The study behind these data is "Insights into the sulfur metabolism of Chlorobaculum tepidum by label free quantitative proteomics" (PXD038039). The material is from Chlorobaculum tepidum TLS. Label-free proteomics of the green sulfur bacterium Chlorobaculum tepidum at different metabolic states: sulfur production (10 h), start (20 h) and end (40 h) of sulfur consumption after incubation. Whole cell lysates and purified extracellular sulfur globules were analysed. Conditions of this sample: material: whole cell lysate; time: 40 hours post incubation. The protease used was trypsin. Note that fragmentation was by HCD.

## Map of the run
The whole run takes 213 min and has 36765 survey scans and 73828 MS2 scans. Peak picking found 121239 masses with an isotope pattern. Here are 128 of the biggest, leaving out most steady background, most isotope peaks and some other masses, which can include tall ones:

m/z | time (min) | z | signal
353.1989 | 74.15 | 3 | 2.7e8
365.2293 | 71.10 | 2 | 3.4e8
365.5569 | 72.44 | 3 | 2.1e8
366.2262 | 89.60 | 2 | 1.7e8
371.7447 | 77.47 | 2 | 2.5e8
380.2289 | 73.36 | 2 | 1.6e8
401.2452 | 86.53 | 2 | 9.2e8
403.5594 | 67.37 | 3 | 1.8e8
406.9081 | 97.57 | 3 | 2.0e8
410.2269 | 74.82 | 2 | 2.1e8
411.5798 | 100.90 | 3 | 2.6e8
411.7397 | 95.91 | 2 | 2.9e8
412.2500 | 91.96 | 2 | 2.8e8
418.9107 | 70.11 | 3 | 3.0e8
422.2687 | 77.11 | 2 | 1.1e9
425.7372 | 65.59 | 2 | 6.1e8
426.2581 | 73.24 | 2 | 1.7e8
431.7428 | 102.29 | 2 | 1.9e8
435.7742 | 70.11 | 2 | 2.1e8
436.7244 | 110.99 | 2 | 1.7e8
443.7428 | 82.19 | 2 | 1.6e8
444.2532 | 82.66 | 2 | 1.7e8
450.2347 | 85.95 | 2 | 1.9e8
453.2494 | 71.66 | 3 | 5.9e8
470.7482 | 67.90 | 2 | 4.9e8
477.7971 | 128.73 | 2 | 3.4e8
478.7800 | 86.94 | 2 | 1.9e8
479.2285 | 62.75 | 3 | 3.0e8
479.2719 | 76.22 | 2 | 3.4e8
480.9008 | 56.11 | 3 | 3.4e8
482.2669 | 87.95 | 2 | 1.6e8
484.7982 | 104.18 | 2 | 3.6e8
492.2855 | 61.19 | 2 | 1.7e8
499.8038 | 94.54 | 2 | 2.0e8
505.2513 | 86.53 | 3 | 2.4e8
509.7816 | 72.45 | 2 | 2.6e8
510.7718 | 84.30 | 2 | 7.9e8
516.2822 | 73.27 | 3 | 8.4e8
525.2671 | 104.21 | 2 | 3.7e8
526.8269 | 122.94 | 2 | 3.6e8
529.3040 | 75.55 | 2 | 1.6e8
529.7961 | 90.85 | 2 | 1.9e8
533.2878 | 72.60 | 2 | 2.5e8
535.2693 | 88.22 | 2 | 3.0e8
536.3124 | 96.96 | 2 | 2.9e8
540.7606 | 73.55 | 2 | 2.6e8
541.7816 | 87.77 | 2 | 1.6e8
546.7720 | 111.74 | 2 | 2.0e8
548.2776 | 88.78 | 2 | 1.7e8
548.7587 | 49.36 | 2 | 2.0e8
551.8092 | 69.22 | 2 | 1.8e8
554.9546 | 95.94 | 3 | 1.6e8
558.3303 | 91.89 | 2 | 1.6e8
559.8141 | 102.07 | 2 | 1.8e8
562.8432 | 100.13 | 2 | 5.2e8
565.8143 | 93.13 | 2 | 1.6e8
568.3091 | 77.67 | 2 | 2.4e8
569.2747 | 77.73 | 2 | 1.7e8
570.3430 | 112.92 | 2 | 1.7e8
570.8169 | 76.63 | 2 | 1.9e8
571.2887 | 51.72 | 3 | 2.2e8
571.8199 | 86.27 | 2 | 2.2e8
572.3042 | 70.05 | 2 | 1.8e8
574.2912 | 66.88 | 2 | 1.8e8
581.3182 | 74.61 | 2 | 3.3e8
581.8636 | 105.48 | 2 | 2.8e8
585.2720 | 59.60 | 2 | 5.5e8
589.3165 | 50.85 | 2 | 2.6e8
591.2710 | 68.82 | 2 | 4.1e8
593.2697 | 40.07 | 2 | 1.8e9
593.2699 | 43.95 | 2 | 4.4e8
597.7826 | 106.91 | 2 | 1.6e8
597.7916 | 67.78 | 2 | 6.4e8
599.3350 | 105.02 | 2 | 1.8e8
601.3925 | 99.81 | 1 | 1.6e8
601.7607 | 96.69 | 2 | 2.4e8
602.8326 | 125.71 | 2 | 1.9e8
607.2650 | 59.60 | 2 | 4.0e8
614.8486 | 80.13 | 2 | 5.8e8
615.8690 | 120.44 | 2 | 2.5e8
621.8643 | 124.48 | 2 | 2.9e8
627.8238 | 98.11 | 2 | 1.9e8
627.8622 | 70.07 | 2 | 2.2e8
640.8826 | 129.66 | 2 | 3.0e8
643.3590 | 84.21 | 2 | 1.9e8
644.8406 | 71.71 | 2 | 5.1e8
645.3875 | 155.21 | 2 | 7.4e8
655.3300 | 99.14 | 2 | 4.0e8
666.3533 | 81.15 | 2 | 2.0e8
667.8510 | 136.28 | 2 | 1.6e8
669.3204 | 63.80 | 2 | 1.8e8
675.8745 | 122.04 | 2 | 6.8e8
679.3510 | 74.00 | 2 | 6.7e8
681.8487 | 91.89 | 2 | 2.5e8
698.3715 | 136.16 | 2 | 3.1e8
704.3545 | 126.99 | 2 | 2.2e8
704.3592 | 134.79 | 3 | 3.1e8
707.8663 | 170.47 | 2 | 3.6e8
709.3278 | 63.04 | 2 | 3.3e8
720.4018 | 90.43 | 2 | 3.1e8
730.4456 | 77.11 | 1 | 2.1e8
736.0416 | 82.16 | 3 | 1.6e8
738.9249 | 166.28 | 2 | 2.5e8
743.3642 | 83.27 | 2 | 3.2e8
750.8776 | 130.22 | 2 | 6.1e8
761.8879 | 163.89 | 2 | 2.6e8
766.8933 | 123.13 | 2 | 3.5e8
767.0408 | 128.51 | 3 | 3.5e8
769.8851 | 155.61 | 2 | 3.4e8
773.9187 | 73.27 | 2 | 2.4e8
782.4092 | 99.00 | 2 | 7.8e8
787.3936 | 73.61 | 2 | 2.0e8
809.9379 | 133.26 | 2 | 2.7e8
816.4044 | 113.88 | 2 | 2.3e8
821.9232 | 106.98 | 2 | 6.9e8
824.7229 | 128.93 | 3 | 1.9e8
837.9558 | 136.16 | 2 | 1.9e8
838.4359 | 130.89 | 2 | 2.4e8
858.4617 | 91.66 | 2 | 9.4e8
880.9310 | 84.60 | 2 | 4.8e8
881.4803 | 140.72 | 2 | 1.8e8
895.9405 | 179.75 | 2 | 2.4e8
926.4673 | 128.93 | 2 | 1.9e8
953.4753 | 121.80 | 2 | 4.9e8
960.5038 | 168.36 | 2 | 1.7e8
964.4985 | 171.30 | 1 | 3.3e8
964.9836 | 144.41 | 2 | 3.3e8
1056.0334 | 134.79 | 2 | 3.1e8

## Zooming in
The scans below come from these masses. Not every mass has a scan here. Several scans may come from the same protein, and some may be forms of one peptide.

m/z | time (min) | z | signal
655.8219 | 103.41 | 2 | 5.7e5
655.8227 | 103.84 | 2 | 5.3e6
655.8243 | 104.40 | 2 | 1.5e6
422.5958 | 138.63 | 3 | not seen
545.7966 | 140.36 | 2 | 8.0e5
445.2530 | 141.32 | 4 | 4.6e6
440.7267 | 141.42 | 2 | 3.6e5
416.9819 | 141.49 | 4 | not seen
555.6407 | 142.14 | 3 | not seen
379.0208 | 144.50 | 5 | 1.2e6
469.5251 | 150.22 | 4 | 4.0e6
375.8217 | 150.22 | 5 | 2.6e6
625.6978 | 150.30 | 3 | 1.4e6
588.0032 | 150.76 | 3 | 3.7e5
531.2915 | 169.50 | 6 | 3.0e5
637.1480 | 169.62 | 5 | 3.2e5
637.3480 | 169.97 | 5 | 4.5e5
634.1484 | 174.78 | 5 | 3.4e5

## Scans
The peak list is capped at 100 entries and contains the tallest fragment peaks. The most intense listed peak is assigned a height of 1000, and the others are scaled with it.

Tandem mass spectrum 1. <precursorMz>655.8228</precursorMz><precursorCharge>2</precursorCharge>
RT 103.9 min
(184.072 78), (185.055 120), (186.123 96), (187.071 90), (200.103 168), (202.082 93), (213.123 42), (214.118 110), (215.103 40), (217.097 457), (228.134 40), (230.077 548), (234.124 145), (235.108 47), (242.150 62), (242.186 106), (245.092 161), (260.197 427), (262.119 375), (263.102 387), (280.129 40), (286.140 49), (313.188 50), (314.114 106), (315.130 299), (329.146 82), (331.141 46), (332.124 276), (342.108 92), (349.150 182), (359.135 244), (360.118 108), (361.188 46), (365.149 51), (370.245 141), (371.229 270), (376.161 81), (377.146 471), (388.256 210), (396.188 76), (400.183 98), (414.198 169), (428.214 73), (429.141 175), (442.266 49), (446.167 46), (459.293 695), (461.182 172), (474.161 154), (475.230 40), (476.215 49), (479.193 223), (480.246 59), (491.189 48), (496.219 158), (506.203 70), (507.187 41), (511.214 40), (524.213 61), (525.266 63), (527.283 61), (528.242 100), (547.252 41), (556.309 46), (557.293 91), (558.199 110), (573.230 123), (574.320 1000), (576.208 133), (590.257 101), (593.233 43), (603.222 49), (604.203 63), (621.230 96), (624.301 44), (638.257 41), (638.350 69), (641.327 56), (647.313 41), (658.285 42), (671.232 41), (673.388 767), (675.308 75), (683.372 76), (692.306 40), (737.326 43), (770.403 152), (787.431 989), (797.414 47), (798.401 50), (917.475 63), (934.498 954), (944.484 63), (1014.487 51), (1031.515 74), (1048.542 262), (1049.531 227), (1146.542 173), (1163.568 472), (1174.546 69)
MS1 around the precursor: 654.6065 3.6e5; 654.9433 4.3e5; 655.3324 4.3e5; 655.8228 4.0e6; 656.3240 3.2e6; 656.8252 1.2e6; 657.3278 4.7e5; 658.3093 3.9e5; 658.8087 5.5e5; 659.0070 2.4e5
Fragment annotation: 260.197: y2 +LK | 388.256: y3 +Q | 459.293: y4 +A | 574.320: y5 +D | 673.388: y6 +V | 787.431: y7 +N | 934.498: y8 +F | 1049.531: y9 +N[Deamidated] | 525.266: y9++ | 1163.568: y10 +N | 262.119: b2 +FN | 377.146: b3 +N[Deamidated] | 524.213: b4 +F | 638.257: b5 +N | 737.326: b6 +V | 242.186: y2-H2O | 370.245: y3-H2O | 371.229: y3-NH3 | 442.266: y4-NH3 | 556.309: y5-H2O | 557.293: y5-NH3 | 770.403: y7-NH3 | 917.475: y8-NH3 | 1031.515: y9-H2O | 245.092: b2-NH3 | 359.135: b3-H2O | 360.118: b3-NH3 | 506.203: b4-H2O | 507.187: b4-NH3 | 621.230: b5-NH3 | 234.124: a2 | 349.150: a3 | 496.219: a4 | 647.313: prec-NH3++ | 186.123: internal NV-CO | 187.071: internal DA | 200.103: internal AQ | 202.082: internal NN[Deamidated]-CO | 214.118: internal NV | 215.103: internal VD | 230.077: internal NN[Deamidated] | 235.108: internal N[Deamidated]F-CO | 242.150: internal QL | 263.102: internal N[Deamidated]F | 286.140: internal VDA | 313.188: internal AQL | 315.130: internal DAQ | 329.146: internal NVD | 361.188: internal FNV | 400.183: internal NVDA | 414.198: internal VDAQ | 428.214: internal DAQL | 476.215: internal N[Deamidated]FNV | 491.189: internal NN[Deamidated]FN
Assignment: FNN[Deamidated]FNVDAQLK - 90%; alternatively FN[Deamidated]NFNVDAQLK - 10%
The site of the modification is ambiguous.
Protein: Bacteriochlorophyll a protein (fmoA, Q46393)

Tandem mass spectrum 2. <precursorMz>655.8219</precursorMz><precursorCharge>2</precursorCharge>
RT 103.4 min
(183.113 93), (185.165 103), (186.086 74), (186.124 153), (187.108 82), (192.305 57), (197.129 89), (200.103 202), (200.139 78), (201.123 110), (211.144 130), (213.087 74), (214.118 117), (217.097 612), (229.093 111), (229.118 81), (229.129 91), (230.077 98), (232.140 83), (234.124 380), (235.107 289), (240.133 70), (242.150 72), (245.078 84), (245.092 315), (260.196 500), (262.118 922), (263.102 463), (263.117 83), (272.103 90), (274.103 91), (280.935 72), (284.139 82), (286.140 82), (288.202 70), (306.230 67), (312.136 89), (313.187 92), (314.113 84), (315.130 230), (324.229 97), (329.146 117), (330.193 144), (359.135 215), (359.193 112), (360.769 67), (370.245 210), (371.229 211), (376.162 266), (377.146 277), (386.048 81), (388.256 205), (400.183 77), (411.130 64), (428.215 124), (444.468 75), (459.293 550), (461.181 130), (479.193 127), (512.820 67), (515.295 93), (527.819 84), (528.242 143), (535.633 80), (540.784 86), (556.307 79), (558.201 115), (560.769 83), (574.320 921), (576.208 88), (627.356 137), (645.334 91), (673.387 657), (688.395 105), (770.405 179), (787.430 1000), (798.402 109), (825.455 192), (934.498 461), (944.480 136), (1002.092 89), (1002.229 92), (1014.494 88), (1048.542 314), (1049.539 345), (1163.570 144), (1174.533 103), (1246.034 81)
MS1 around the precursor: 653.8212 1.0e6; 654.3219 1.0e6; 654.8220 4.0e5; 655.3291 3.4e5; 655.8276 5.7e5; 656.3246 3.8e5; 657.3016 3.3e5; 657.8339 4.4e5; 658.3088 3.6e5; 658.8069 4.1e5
Same precursor as scan 1. Recurring here: scan 1's y2, y3, y4, y5, y6, y7, y8 and y10.
Fragment annotation: 260.196: y2 +LK | 388.256: y3 +Q | 459.293: y4 +A | 574.320: y5 +D | 673.387: y6 +V | 787.430: y7 +N | 934.498: y8 +F | 1163.570: y10 +NN[Deamidated] | 262.118: b2 +FN | 377.146: b3 +N[Deamidated] | 370.245: y3-H2O | 371.229: y3-NH3 | 556.307: y5-H2O | 770.405: y7-NH3 | 245.092: b2-NH3 | 359.135: b3-H2O | 234.124: a2 | 186.124: internal NV-CO | 200.103: internal AQ | 214.118: internal NV | 230.077: internal NN[Deamidated] | 235.107: internal N[Deamidated]F-CO | 242.150: internal QL | 263.102: internal N[Deamidated]F | 286.140: internal VDA | 313.187: internal AQL | 315.130: internal DAQ | 329.146: internal NVD | 400.183: internal NVDA | 428.215: internal DAQL
Assignment: FNN[Deamidated]FNVDAQLK - 70%; alternatively FN[Deamidated]NFNVDAQLK - 30%
The site of the modification is ambiguous.
Protein: Bacteriochlorophyll a protein (fmoA, Q46393)

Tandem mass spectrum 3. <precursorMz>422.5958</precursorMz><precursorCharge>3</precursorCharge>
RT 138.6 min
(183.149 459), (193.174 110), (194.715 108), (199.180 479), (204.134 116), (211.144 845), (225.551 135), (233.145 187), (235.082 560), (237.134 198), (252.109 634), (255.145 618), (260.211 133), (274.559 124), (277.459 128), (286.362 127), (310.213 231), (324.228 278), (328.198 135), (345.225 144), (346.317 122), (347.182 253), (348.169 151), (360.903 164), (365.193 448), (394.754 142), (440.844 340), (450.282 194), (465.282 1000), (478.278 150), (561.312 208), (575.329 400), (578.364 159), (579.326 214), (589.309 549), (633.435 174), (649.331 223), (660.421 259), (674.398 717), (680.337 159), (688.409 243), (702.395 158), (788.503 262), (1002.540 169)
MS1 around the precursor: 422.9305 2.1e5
Fragment annotation: 255.145: y2 +VH | 465.282: y4 +PL | 233.145: y4++ | 578.364: y5 +I | 788.503: y7 +PL | 394.754: y7++ | 478.278: b4 | 575.329: b5 +P | 688.409: b6 +L | 237.134: y2-H2O | 199.180: a2 | 450.282: a4 | 660.421: a6 | 310.213: internal PLV | 324.228: internal PLI | 365.193: internal LNH | 633.435: internal PLIPLV
Assignment: ILNHPLIPLVH - 99%
Protein: Bacteriochlorophyll a protein (fmoA, Q46393)

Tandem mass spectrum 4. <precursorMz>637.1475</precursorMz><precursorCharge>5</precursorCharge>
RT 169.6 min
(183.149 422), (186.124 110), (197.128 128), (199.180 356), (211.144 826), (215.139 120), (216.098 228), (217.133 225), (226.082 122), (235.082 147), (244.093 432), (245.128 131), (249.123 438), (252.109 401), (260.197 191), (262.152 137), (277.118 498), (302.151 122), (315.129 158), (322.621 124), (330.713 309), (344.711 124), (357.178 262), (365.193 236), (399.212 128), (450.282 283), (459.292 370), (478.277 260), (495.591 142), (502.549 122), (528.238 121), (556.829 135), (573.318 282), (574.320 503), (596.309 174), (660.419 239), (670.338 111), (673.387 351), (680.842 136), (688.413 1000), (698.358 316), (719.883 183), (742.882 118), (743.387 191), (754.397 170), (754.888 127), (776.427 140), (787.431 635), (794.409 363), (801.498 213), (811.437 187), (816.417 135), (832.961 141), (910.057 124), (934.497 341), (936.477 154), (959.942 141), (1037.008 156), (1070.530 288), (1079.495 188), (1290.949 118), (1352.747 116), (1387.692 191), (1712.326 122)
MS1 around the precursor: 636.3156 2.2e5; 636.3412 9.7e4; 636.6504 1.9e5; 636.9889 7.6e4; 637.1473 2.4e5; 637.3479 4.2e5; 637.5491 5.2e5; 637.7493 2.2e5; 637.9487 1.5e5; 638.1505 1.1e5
Compared with scan 1, the neutral mass is about 1871.07 Da heavier. The peaks in common include that scan's y2, y4, y5, y6, y7 and y8.
Fragment annotation: 260.197: y2 +LK | 459.292: y4 +AQ | 574.320: y5 +D | 673.387: y6 +V | 787.431: y7 +N | 934.497: y8 +F | 794.409: y21+++ | 478.277: b4 | 688.413: b6 +PL | 344.711: b6++ | 801.498: b7 +I | 199.180: a2 | 450.282: a4 | 660.419: a6 | 315.129: internal DAQ | 365.193: internal LNH
Assignment: ILNHPLIPLVHHGM[Oxidation]VGKFNNFNVDAQLK - 90%
Protein: Bacteriochlorophyll a protein (fmoA, Q46393)

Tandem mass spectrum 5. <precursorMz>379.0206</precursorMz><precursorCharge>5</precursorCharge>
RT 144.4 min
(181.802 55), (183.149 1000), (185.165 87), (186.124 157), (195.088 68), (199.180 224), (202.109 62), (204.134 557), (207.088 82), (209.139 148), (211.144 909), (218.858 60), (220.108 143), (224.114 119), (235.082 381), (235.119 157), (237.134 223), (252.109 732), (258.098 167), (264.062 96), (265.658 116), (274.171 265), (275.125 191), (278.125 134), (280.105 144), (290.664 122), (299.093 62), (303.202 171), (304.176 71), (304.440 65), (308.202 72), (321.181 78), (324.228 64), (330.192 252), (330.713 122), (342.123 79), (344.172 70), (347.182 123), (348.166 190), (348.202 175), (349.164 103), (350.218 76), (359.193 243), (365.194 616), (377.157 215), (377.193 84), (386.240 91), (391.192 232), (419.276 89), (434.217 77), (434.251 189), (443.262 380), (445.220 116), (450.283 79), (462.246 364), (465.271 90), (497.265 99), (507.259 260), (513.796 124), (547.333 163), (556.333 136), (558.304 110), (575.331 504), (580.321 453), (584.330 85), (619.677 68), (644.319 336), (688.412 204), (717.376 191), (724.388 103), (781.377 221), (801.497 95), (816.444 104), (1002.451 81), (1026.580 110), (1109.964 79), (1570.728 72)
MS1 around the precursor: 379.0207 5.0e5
Fragment annotation: 204.134: y2 +GK | 303.202: y3 +V | 507.259: y5 +GM[Oxidation] | 644.319: y6 +H | 781.377: y7 +H | 391.192: y7++ | 497.265: y9++ +LV | 575.331: b5 | 688.412: b6 +L | 801.497: b7 +I | 186.124: y2-H2O | 386.240: y4-CH4SO | 443.262: y5-CH4SO | 580.321: y6-CH4SO | 717.376: y7-CH4SO | 359.193: y7-CH4SO++ | 816.444: y8-CH4SO | 465.271: y9-CH4SO++ | 1026.580: y10-CH4SO | 558.304: b5-NH3 | 199.180: a2 | 547.333: a5 | 324.228: internal PLI | 342.123: internal HGM[Oxidation] | 348.202: internal HPL | 349.164: internal NHP | 350.218: internal LVH | 365.194: internal LNH | 462.246: internal LNHP | 584.330: internal PLVHH
Assignment: ILNHPLIPLVHHGM[Oxidation]VGK - 99%
Protein: Bacteriochlorophyll a protein (fmoA, Q46393)

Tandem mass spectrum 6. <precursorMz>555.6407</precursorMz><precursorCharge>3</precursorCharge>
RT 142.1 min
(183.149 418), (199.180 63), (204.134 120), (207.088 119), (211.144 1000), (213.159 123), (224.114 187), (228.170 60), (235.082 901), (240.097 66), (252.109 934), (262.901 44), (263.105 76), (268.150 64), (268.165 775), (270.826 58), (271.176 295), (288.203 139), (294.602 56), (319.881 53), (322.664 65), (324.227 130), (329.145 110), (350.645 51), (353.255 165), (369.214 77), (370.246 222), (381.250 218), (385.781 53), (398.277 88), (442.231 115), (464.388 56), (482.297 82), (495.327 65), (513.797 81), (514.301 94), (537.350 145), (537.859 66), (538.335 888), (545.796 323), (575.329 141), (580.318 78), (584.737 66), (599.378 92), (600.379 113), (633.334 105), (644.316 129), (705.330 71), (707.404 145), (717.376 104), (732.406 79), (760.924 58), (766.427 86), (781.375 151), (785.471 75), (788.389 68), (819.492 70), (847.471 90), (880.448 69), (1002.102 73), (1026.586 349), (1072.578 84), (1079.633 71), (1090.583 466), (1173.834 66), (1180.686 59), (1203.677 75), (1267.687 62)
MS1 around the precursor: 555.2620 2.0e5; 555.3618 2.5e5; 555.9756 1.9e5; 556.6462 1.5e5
Compared with scan 5, this peptide measures about 226.17 Da lighter. The peaks in common include that scan's y2, y6 and y7. Moved by the same mass: scan 5's b7 to 575.329 (b5 here).
Fragment annotation: 204.134: y2 +GK | 644.316: y6 | 322.664: y6++ | 781.375: y7 +H | 880.448: y8 +V | 1090.583: y10 +PL | 545.796: y10++ | 1203.677: y11 +I | 707.404: y13++ +PL | 252.109: b2 +NH | 575.329: b5 +PLI | 785.471: b7 +PL | 580.318: y6-CH4SO | 717.376: y7-CH4SO | 1026.586: y10-CH4SO | 513.797: y10-CH4SO++ | 235.082: b2-NH3 | 224.114: a2 | 324.227: internal PLI | 514.301: y10-CH4SO++ M+1
Assignment: NHPLIPLVHHGM[Oxidation]VGK - 98%
Protein: Bacteriochlorophyll a protein (fmoA, Q46393)

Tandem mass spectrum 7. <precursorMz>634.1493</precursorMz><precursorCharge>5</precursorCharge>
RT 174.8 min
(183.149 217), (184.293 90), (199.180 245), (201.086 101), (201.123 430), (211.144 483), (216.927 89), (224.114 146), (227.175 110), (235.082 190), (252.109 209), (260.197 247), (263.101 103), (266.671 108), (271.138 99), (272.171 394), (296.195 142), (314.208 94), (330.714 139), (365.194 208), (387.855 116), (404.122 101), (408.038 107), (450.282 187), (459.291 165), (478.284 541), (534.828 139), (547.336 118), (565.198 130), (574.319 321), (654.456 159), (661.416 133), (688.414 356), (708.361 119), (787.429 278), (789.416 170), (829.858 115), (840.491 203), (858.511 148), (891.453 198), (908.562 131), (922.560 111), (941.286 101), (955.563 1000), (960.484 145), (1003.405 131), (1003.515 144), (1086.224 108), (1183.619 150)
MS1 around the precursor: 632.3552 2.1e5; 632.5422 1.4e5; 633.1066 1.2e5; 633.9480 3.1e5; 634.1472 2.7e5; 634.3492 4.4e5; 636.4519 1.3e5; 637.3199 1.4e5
Fragment annotation: 260.197: y2 +LK | 459.291: y4 +AQ | 574.319: y5 +D | 787.429: y7 +NV | 891.453: y16++ | 227.175: b2 +IL | 688.414: b6 | 547.336: b10-NH3++ | 199.180: a2 | 365.194: internal LNH
Assignment: ILNHPLIPLVHHGMVGKFNNFNVDAQLK selected as M+1 - 85%; alternatively other - 15%
Protein: Bacteriochlorophyll a protein (fmoA, Q46393)

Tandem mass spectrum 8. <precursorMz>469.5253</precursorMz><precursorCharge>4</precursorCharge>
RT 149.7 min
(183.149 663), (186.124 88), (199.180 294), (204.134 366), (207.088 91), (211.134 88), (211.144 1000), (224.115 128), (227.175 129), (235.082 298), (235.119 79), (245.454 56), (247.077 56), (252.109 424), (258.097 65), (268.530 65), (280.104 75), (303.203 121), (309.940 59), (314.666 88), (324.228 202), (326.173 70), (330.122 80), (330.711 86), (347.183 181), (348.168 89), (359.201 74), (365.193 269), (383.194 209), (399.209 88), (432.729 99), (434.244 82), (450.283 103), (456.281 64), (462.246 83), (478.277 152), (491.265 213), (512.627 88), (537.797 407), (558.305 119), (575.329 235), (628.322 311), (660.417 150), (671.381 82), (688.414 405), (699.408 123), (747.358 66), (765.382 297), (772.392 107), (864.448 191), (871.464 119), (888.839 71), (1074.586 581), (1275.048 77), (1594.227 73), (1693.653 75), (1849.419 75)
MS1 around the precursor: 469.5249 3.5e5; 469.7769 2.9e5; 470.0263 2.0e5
Relative to scan 5, this peptide measures about 15.99 Da lighter. The peaks in common include that scan's b5, b6, y2 and y3. Moved by the same mass, divided by the ion's charge: that scan's y5 to 491.265, y6 to 628.322, y7 to 765.382, y7++ to 383.194.
Fragment annotation: 204.134: y2 +GK | 303.203: y3 +V | 434.244: y4 +M | 491.265: y5 +G | 628.322: y6 +H | 314.666: y6++ | 765.382: y7 +H | 383.194: y7++ | 864.448: y8 +V | 432.729: y8++ | 1074.586: y10 +PL | 537.797: y10++ | 699.408: y13++ +PLI | 227.175: b2 +IL | 478.277: b4 +NH | 575.329: b5 +P | 688.414: b6 +L | 186.124: y2-H2O | 558.305: b5-NH3 | 671.381: b6-NH3 | 199.180: a2 | 450.283: a4 | 660.417: a6 | 183.149: internal PL-CO | 211.144: internal PL | 224.115: internal NH-CO | 235.119: internal HP | 252.109: internal NH | 324.228: internal PLI | 365.193: internal LNH | 462.246: internal LNHP
Assignment: ILNHPLIPLVHHGMVGK - 99%
Protein: Bacteriochlorophyll a protein (fmoA, Q46393)

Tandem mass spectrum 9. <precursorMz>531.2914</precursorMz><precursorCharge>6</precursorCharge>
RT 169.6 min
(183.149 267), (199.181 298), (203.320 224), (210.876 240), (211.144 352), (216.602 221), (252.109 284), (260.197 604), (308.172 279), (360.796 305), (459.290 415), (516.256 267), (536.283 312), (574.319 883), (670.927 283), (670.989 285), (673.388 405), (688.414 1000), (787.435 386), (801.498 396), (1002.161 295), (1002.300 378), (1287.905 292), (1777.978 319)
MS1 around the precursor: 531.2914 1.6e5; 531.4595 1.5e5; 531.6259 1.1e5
Fragment annotation: 260.197: y2 +LK | 459.290: y4 +AQ | 574.319: y5 +D | 673.388: y6 +V | 787.435: y7 +N | 688.414: b6 | 801.498: b7 +I | 199.181: a2 | 183.149: internal PL-CO | 211.144: internal PL | 252.109: internal NH
Assignment: ILNHPLIPLVHHGM[Oxidation]VGKFNNFNVDAQLK selected as M+1 - 85%; alternatively other - 15%
Protein: Bacteriochlorophyll a protein (fmoA, Q46393)

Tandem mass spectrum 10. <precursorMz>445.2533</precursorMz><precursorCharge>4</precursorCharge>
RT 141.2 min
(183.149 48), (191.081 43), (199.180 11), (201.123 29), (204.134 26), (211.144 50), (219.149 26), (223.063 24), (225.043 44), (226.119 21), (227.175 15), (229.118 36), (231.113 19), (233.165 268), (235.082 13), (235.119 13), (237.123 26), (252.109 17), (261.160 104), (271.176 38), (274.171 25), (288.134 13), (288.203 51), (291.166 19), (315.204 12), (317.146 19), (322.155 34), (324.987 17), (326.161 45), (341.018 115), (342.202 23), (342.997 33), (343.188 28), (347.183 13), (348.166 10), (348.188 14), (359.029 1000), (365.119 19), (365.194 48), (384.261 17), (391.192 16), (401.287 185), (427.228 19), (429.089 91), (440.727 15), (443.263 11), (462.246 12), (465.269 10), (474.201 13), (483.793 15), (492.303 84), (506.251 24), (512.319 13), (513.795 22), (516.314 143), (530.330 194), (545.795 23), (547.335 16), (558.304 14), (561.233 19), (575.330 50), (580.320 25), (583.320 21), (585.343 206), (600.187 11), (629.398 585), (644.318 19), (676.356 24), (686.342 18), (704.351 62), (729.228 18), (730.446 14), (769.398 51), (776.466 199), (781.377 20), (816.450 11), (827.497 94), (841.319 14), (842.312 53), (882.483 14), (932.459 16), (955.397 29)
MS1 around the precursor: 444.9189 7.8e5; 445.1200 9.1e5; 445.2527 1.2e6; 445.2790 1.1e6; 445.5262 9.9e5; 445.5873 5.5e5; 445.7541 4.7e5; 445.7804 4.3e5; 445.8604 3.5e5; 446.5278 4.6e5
Compared with scan 5, this peptide measures about 113.08 Da lighter. The peaks in common include scan 5's y2, y6, y7 and y7++. Moved by the same mass, divided by the ion's charge: scan 5's b5 to 462.246 (b4 here), b6 to 575.330 (b5 here), y9++ to 440.727 (y8++ here).
Fragment annotation: 204.134: y2 +GK | 644.318: y6 | 781.377: y7 +H | 391.192: y7++ | 440.727: y8++ +V | 545.795: y10++ +PL | 365.194: b3 +LNH | 462.246: b4 +P | 575.330: b5 +L | 816.450: b15++ | 443.263: y5-CH4SO | 580.320: y6-CH4SO | 513.795: y10-CH4SO++ | 347.183: b3-H2O | 348.166: b3-NH3 | 558.304: b5-NH3 | 547.335: a5
Assignment: LNHPLIPLVHHGM[Oxidation]VGK - 90%
Protein: Bacteriochlorophyll a protein (fmoA, Q46393)

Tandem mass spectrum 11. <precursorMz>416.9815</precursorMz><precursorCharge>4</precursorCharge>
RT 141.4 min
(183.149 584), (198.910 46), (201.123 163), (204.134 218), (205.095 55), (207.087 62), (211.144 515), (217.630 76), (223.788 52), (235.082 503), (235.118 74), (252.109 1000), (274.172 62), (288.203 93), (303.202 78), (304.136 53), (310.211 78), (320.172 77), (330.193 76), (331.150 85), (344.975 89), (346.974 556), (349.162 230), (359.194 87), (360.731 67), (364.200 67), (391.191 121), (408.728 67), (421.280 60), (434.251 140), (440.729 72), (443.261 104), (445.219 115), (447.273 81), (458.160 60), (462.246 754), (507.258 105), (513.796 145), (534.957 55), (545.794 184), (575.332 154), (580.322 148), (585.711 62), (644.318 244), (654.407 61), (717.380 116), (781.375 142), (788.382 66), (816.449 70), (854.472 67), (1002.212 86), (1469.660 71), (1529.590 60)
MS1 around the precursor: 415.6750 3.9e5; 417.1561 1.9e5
The same neutral mass as scan 6, in a different charge state. Shared peaks include scan 6's b2, b5, y2, y6, y7 and y10++.
Fragment annotation: 204.134: y2 +GK | 303.202: y3 +V | 507.258: y5 +GM[Oxidation] | 644.318: y6 +H | 781.375: y7 +H | 391.191: y7++ | 440.729: y8++ +V | 545.794: y10++ +PL | 364.200: y10+++ | 252.109: b2 +NH | 349.162: b3 +P | 462.246: b4 +L | 575.332: b5 +I | 443.261: y5-CH4SO | 580.322: y6-CH4SO | 717.380: y7-CH4SO | 359.194: y7-CH4SO++ | 816.449: y8-CH4SO | 408.728: y8-CH4SO++ | 513.796: y10-CH4SO++ | 235.082: b2-NH3 | 331.150: b3-H2O | 445.219: b4-NH3 | 434.251: a4 | 183.149: internal PL-CO | 211.144: internal PL | 235.118: internal HP | 310.211: internal PLV | 421.280: internal PLIP | 447.273: internal PLVH
Assignment: NHPLIPLVHHGM[Oxidation]VGK - 99%
Protein: Bacteriochlorophyll a protein (fmoA, Q46393)

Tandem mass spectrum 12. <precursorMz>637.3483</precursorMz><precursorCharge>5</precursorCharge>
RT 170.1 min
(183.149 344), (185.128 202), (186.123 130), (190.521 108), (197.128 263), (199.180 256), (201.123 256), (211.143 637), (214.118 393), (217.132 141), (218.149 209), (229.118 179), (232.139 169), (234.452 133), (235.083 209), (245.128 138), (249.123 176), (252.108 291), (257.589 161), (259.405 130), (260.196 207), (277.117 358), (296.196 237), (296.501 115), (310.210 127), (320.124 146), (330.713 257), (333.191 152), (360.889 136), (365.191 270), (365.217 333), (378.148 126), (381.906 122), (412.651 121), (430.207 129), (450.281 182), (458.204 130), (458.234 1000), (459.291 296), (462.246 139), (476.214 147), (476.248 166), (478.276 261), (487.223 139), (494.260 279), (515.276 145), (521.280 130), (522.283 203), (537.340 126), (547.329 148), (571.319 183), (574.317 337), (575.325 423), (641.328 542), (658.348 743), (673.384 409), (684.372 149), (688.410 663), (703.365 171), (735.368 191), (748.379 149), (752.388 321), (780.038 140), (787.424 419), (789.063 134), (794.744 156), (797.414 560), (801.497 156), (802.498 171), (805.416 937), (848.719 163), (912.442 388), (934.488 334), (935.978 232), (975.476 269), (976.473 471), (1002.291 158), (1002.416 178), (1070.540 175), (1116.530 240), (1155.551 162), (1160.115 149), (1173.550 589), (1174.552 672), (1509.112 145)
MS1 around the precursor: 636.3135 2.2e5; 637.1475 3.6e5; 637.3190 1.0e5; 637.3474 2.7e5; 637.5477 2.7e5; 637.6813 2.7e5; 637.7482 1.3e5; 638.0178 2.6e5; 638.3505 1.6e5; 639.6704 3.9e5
Fragment annotation: 260.196: y2 +LK | 459.291: y4 +AQ | 574.317: y5 +D | 673.384: y6 +V | 787.424: y7 +N | 934.488: y8 +F | 797.414: y14++ | 478.276: b4 | 575.325: b5 +P | 688.410: b6 +L | 801.497: b7 +I | 547.329: b10-NH3++ | 199.180: a2 | 450.281: a4 | 802.498: b7 M+1
Assignment: ILNHPLIPLVHHGM[Oxidation]VGKFNNFNVDAQLK selected as M+1 - 85%; alternatively other - 15%
Protein: Bacteriochlorophyll a protein (fmoA, Q46393)

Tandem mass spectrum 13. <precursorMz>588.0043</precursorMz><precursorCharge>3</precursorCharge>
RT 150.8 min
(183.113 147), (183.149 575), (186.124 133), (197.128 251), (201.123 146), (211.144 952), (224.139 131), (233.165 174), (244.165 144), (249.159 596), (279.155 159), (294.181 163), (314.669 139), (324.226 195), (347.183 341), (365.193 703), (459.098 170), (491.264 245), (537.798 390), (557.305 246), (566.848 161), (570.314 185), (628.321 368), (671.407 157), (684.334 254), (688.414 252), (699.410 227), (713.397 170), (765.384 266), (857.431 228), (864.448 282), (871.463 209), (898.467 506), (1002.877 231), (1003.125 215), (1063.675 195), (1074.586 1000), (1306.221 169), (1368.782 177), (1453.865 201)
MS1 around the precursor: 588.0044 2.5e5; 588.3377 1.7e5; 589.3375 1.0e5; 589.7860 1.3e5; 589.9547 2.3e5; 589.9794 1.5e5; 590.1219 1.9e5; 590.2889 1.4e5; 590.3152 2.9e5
Relative to scan 10, this peptide measures about 15.99 Da lighter. Recurring here: scan 10's b3. Shifted by that mass, divided by the ion's charge: scan 10's y6 to 628.321, y7 to 765.384, y10++ to 537.798.
Fragment annotation: 491.264: y5 | 628.321: y6 +H | 314.669: y6++ | 765.384: y7 +H | 864.448: y8 +V | 1074.586: y10 +PL | 537.798: y10++ | 699.410: y13++ +PLI | 365.193: b3 +LNH | 688.414: b6 +PLI | 186.124: y2-H2O | 347.183: b3-H2O | 324.226: internal PLI
Assignment: LNHPLIPLVHHGMVGK - 90%
Protein: Bacteriochlorophyll a protein (fmoA, Q46393)

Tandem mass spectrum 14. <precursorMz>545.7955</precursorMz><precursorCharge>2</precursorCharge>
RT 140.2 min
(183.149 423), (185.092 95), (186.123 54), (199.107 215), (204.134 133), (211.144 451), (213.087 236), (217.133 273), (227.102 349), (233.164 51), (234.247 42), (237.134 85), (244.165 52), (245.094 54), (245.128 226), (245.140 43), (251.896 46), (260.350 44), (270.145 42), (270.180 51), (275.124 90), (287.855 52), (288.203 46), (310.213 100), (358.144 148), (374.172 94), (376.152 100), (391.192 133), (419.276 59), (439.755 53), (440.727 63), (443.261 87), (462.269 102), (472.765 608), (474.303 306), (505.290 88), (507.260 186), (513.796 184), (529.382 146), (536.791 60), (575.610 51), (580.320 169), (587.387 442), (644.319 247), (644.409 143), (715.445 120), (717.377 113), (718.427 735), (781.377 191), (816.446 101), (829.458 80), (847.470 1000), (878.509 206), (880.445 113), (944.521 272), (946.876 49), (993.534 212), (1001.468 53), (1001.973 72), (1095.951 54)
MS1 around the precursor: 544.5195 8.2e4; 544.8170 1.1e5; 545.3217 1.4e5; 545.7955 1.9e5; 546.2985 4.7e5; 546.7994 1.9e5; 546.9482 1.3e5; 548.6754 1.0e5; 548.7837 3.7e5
Relative to scan 11, the neutral mass is about 574.32 Da lighter. Recurring here: scan 11's y2, y5, y6, y7, y7++ and y8++.
Fragment annotation: 204.134: y2 +GK | 507.260: y5 +GM[Oxidation]V | 644.319: y6 +H | 781.377: y7 +H | 391.192: y7++ | 880.445: y8 +V | 440.727: y8++ | 993.534: y9 +L | 211.144: b2 +PL | 310.213: b3 +V | 186.123: y2-H2O | 443.261: y5-CH4SO | 580.320: y6-CH4SO | 717.377: y7-CH4SO | 816.446: y8-CH4SO | 183.149: a2 | 513.796: prec-CH4SO++ | 536.791: prec-H2O++
Assignment: PLVHHGM[Oxidation]VGK - 99%
Protein: Bacteriochlorophyll a protein (fmoA, Q46393)

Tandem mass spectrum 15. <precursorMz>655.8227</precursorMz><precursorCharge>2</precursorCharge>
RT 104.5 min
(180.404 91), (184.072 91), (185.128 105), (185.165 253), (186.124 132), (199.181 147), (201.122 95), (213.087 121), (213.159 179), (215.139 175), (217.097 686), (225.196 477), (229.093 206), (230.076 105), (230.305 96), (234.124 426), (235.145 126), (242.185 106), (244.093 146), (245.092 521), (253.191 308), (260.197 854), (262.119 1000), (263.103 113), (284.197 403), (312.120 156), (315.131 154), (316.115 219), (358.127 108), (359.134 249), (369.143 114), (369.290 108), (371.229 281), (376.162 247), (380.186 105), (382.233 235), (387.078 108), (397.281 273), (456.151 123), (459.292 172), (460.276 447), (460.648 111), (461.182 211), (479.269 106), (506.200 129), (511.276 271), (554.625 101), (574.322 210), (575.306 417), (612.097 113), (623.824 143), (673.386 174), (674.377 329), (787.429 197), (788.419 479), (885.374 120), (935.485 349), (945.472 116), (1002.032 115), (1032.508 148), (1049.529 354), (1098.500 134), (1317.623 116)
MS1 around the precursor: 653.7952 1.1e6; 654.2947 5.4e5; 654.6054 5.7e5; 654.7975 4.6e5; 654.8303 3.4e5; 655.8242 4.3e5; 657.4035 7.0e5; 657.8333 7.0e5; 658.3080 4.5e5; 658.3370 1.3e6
Same precursor as scan 1. A modification may sit on another residue here, which would move the fragments between the two sites. The peaks in common include scan 1's b2, y2 and y9.
Fragment annotation: 260.197: y2 +LK | 460.276: y4 +AQ[Deamidated] | 575.306: y5 +D | 674.377: y6 +V | 788.419: y7 +N | 935.485: y8 +F | 1049.529: y9 +N | 262.119: b2 +FN | 376.162: b3 +N | 242.185: y2-H2O | 371.229: y3-H2O | 1032.508: y9-NH3 | 245.092: b2-NH3 | 359.134: b3-NH3 | 506.200: b4-NH3 | 234.124: a2 | 229.093: internal NN | 316.115: internal DAQ[Deamidated]
Assignment: FNNFNVDAQ[Deamidated]LK - 60%; alternatively FNNFN[Deamidated]VDAQLK - 35%
The site of the modification is ambiguous.
Protein: Bacteriochlorophyll a protein (fmoA, Q46393)

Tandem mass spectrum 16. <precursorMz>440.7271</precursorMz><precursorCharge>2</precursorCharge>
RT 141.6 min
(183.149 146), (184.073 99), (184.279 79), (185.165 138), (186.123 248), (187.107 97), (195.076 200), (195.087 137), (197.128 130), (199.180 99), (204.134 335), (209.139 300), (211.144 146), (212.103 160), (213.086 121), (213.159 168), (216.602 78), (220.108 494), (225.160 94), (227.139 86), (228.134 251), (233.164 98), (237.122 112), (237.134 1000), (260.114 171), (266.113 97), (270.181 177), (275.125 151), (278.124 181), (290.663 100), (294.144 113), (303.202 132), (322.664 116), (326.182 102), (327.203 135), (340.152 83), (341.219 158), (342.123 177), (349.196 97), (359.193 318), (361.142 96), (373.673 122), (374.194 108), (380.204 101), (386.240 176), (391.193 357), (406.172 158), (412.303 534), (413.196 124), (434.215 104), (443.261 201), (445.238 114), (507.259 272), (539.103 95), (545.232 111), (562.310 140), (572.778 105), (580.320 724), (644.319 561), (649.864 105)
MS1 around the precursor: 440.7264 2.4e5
Against scan 14, the neutral mass is about 210.14 Da lighter. The peaks in common include scan 14's y2, y5, y6 and y7++.
Fragment annotation: 204.134: y2 +GK | 303.202: y3 +V | 507.259: y5 +GM[Oxidation] | 644.319: y6 +H | 322.664: y6++ | 391.193: y7++ +H | 237.134: b2 +VH | 374.194: b3 +H | 186.123: y2-H2O | 187.107: y2-NH3 | 386.240: y4-CH4SO | 443.261: y5-CH4SO | 580.320: y6-CH4SO | 290.663: y6-CH4SO++ | 359.193: y7-CH4SO++ | 209.139: a2 | 342.123: internal HGM[Oxidation]
Assignment: VHHGM[Oxidation]VGK - 98%
Protein: Bacteriochlorophyll a protein (fmoA, Q46393)

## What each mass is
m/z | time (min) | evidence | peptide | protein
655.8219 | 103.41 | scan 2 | FNN[Deamidated]FNVDAQLK (site uncertain) | fmoA
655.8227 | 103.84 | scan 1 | FNN[Deamidated]FNVDAQLK (site uncertain) | fmoA
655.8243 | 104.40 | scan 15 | FNNFNVDAQ[Deamidated]LK (site uncertain) | fmoA
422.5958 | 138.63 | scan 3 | ILNHPLIPLVH | fmoA
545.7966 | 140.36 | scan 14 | PLVHHGM[Oxidation]VGK | fmoA
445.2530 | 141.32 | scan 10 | LNHPLIPLVHHGM[Oxidation]VGK | fmoA
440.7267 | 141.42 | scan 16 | VHHGM[Oxidation]VGK | fmoA
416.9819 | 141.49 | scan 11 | NHPLIPLVHHGM[Oxidation]VGK | fmoA
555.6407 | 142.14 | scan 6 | NHPLIPLVHHGM[Oxidation]VGK | fmoA
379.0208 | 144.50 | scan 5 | ILNHPLIPLVHHGM[Oxidation]VGK | fmoA
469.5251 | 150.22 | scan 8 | ILNHPLIPLVHHGMVGK | fmoA
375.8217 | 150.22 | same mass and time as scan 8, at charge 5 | ILNHPLIPLVHHGMVGK | fmoA
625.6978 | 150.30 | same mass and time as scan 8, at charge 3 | ILNHPLIPLVHHGMVGK | fmoA
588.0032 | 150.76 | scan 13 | LNHPLIPLVHHGMVGK | fmoA
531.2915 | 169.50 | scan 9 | ILNHPLIPLVHHGM[Oxidation]VGKFNNFNVDAQLK selected as M+1 | fmoA
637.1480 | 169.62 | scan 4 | ILNHPLIPLVHHGM[Oxidation]VGKFNNFNVDAQLK | fmoA
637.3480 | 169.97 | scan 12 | ILNHPLIPLVHHGM[Oxidation]VGKFNNFNVDAQLK selected as M+1 | fmoA
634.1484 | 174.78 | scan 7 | ILNHPLIPLVHHGMVGKFNNFNVDAQLK selected as M+1 | fmoA

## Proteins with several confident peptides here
- Scans 1, 2, 3, 4, 5, 6, 7, 8, 9, 10, 11, 12, 13, 14, 15 and 16: 8 peptides of Bacteriochlorophyll a protein (fmoA, Q46393). These scans cover residues 287-314 of its 366 residues.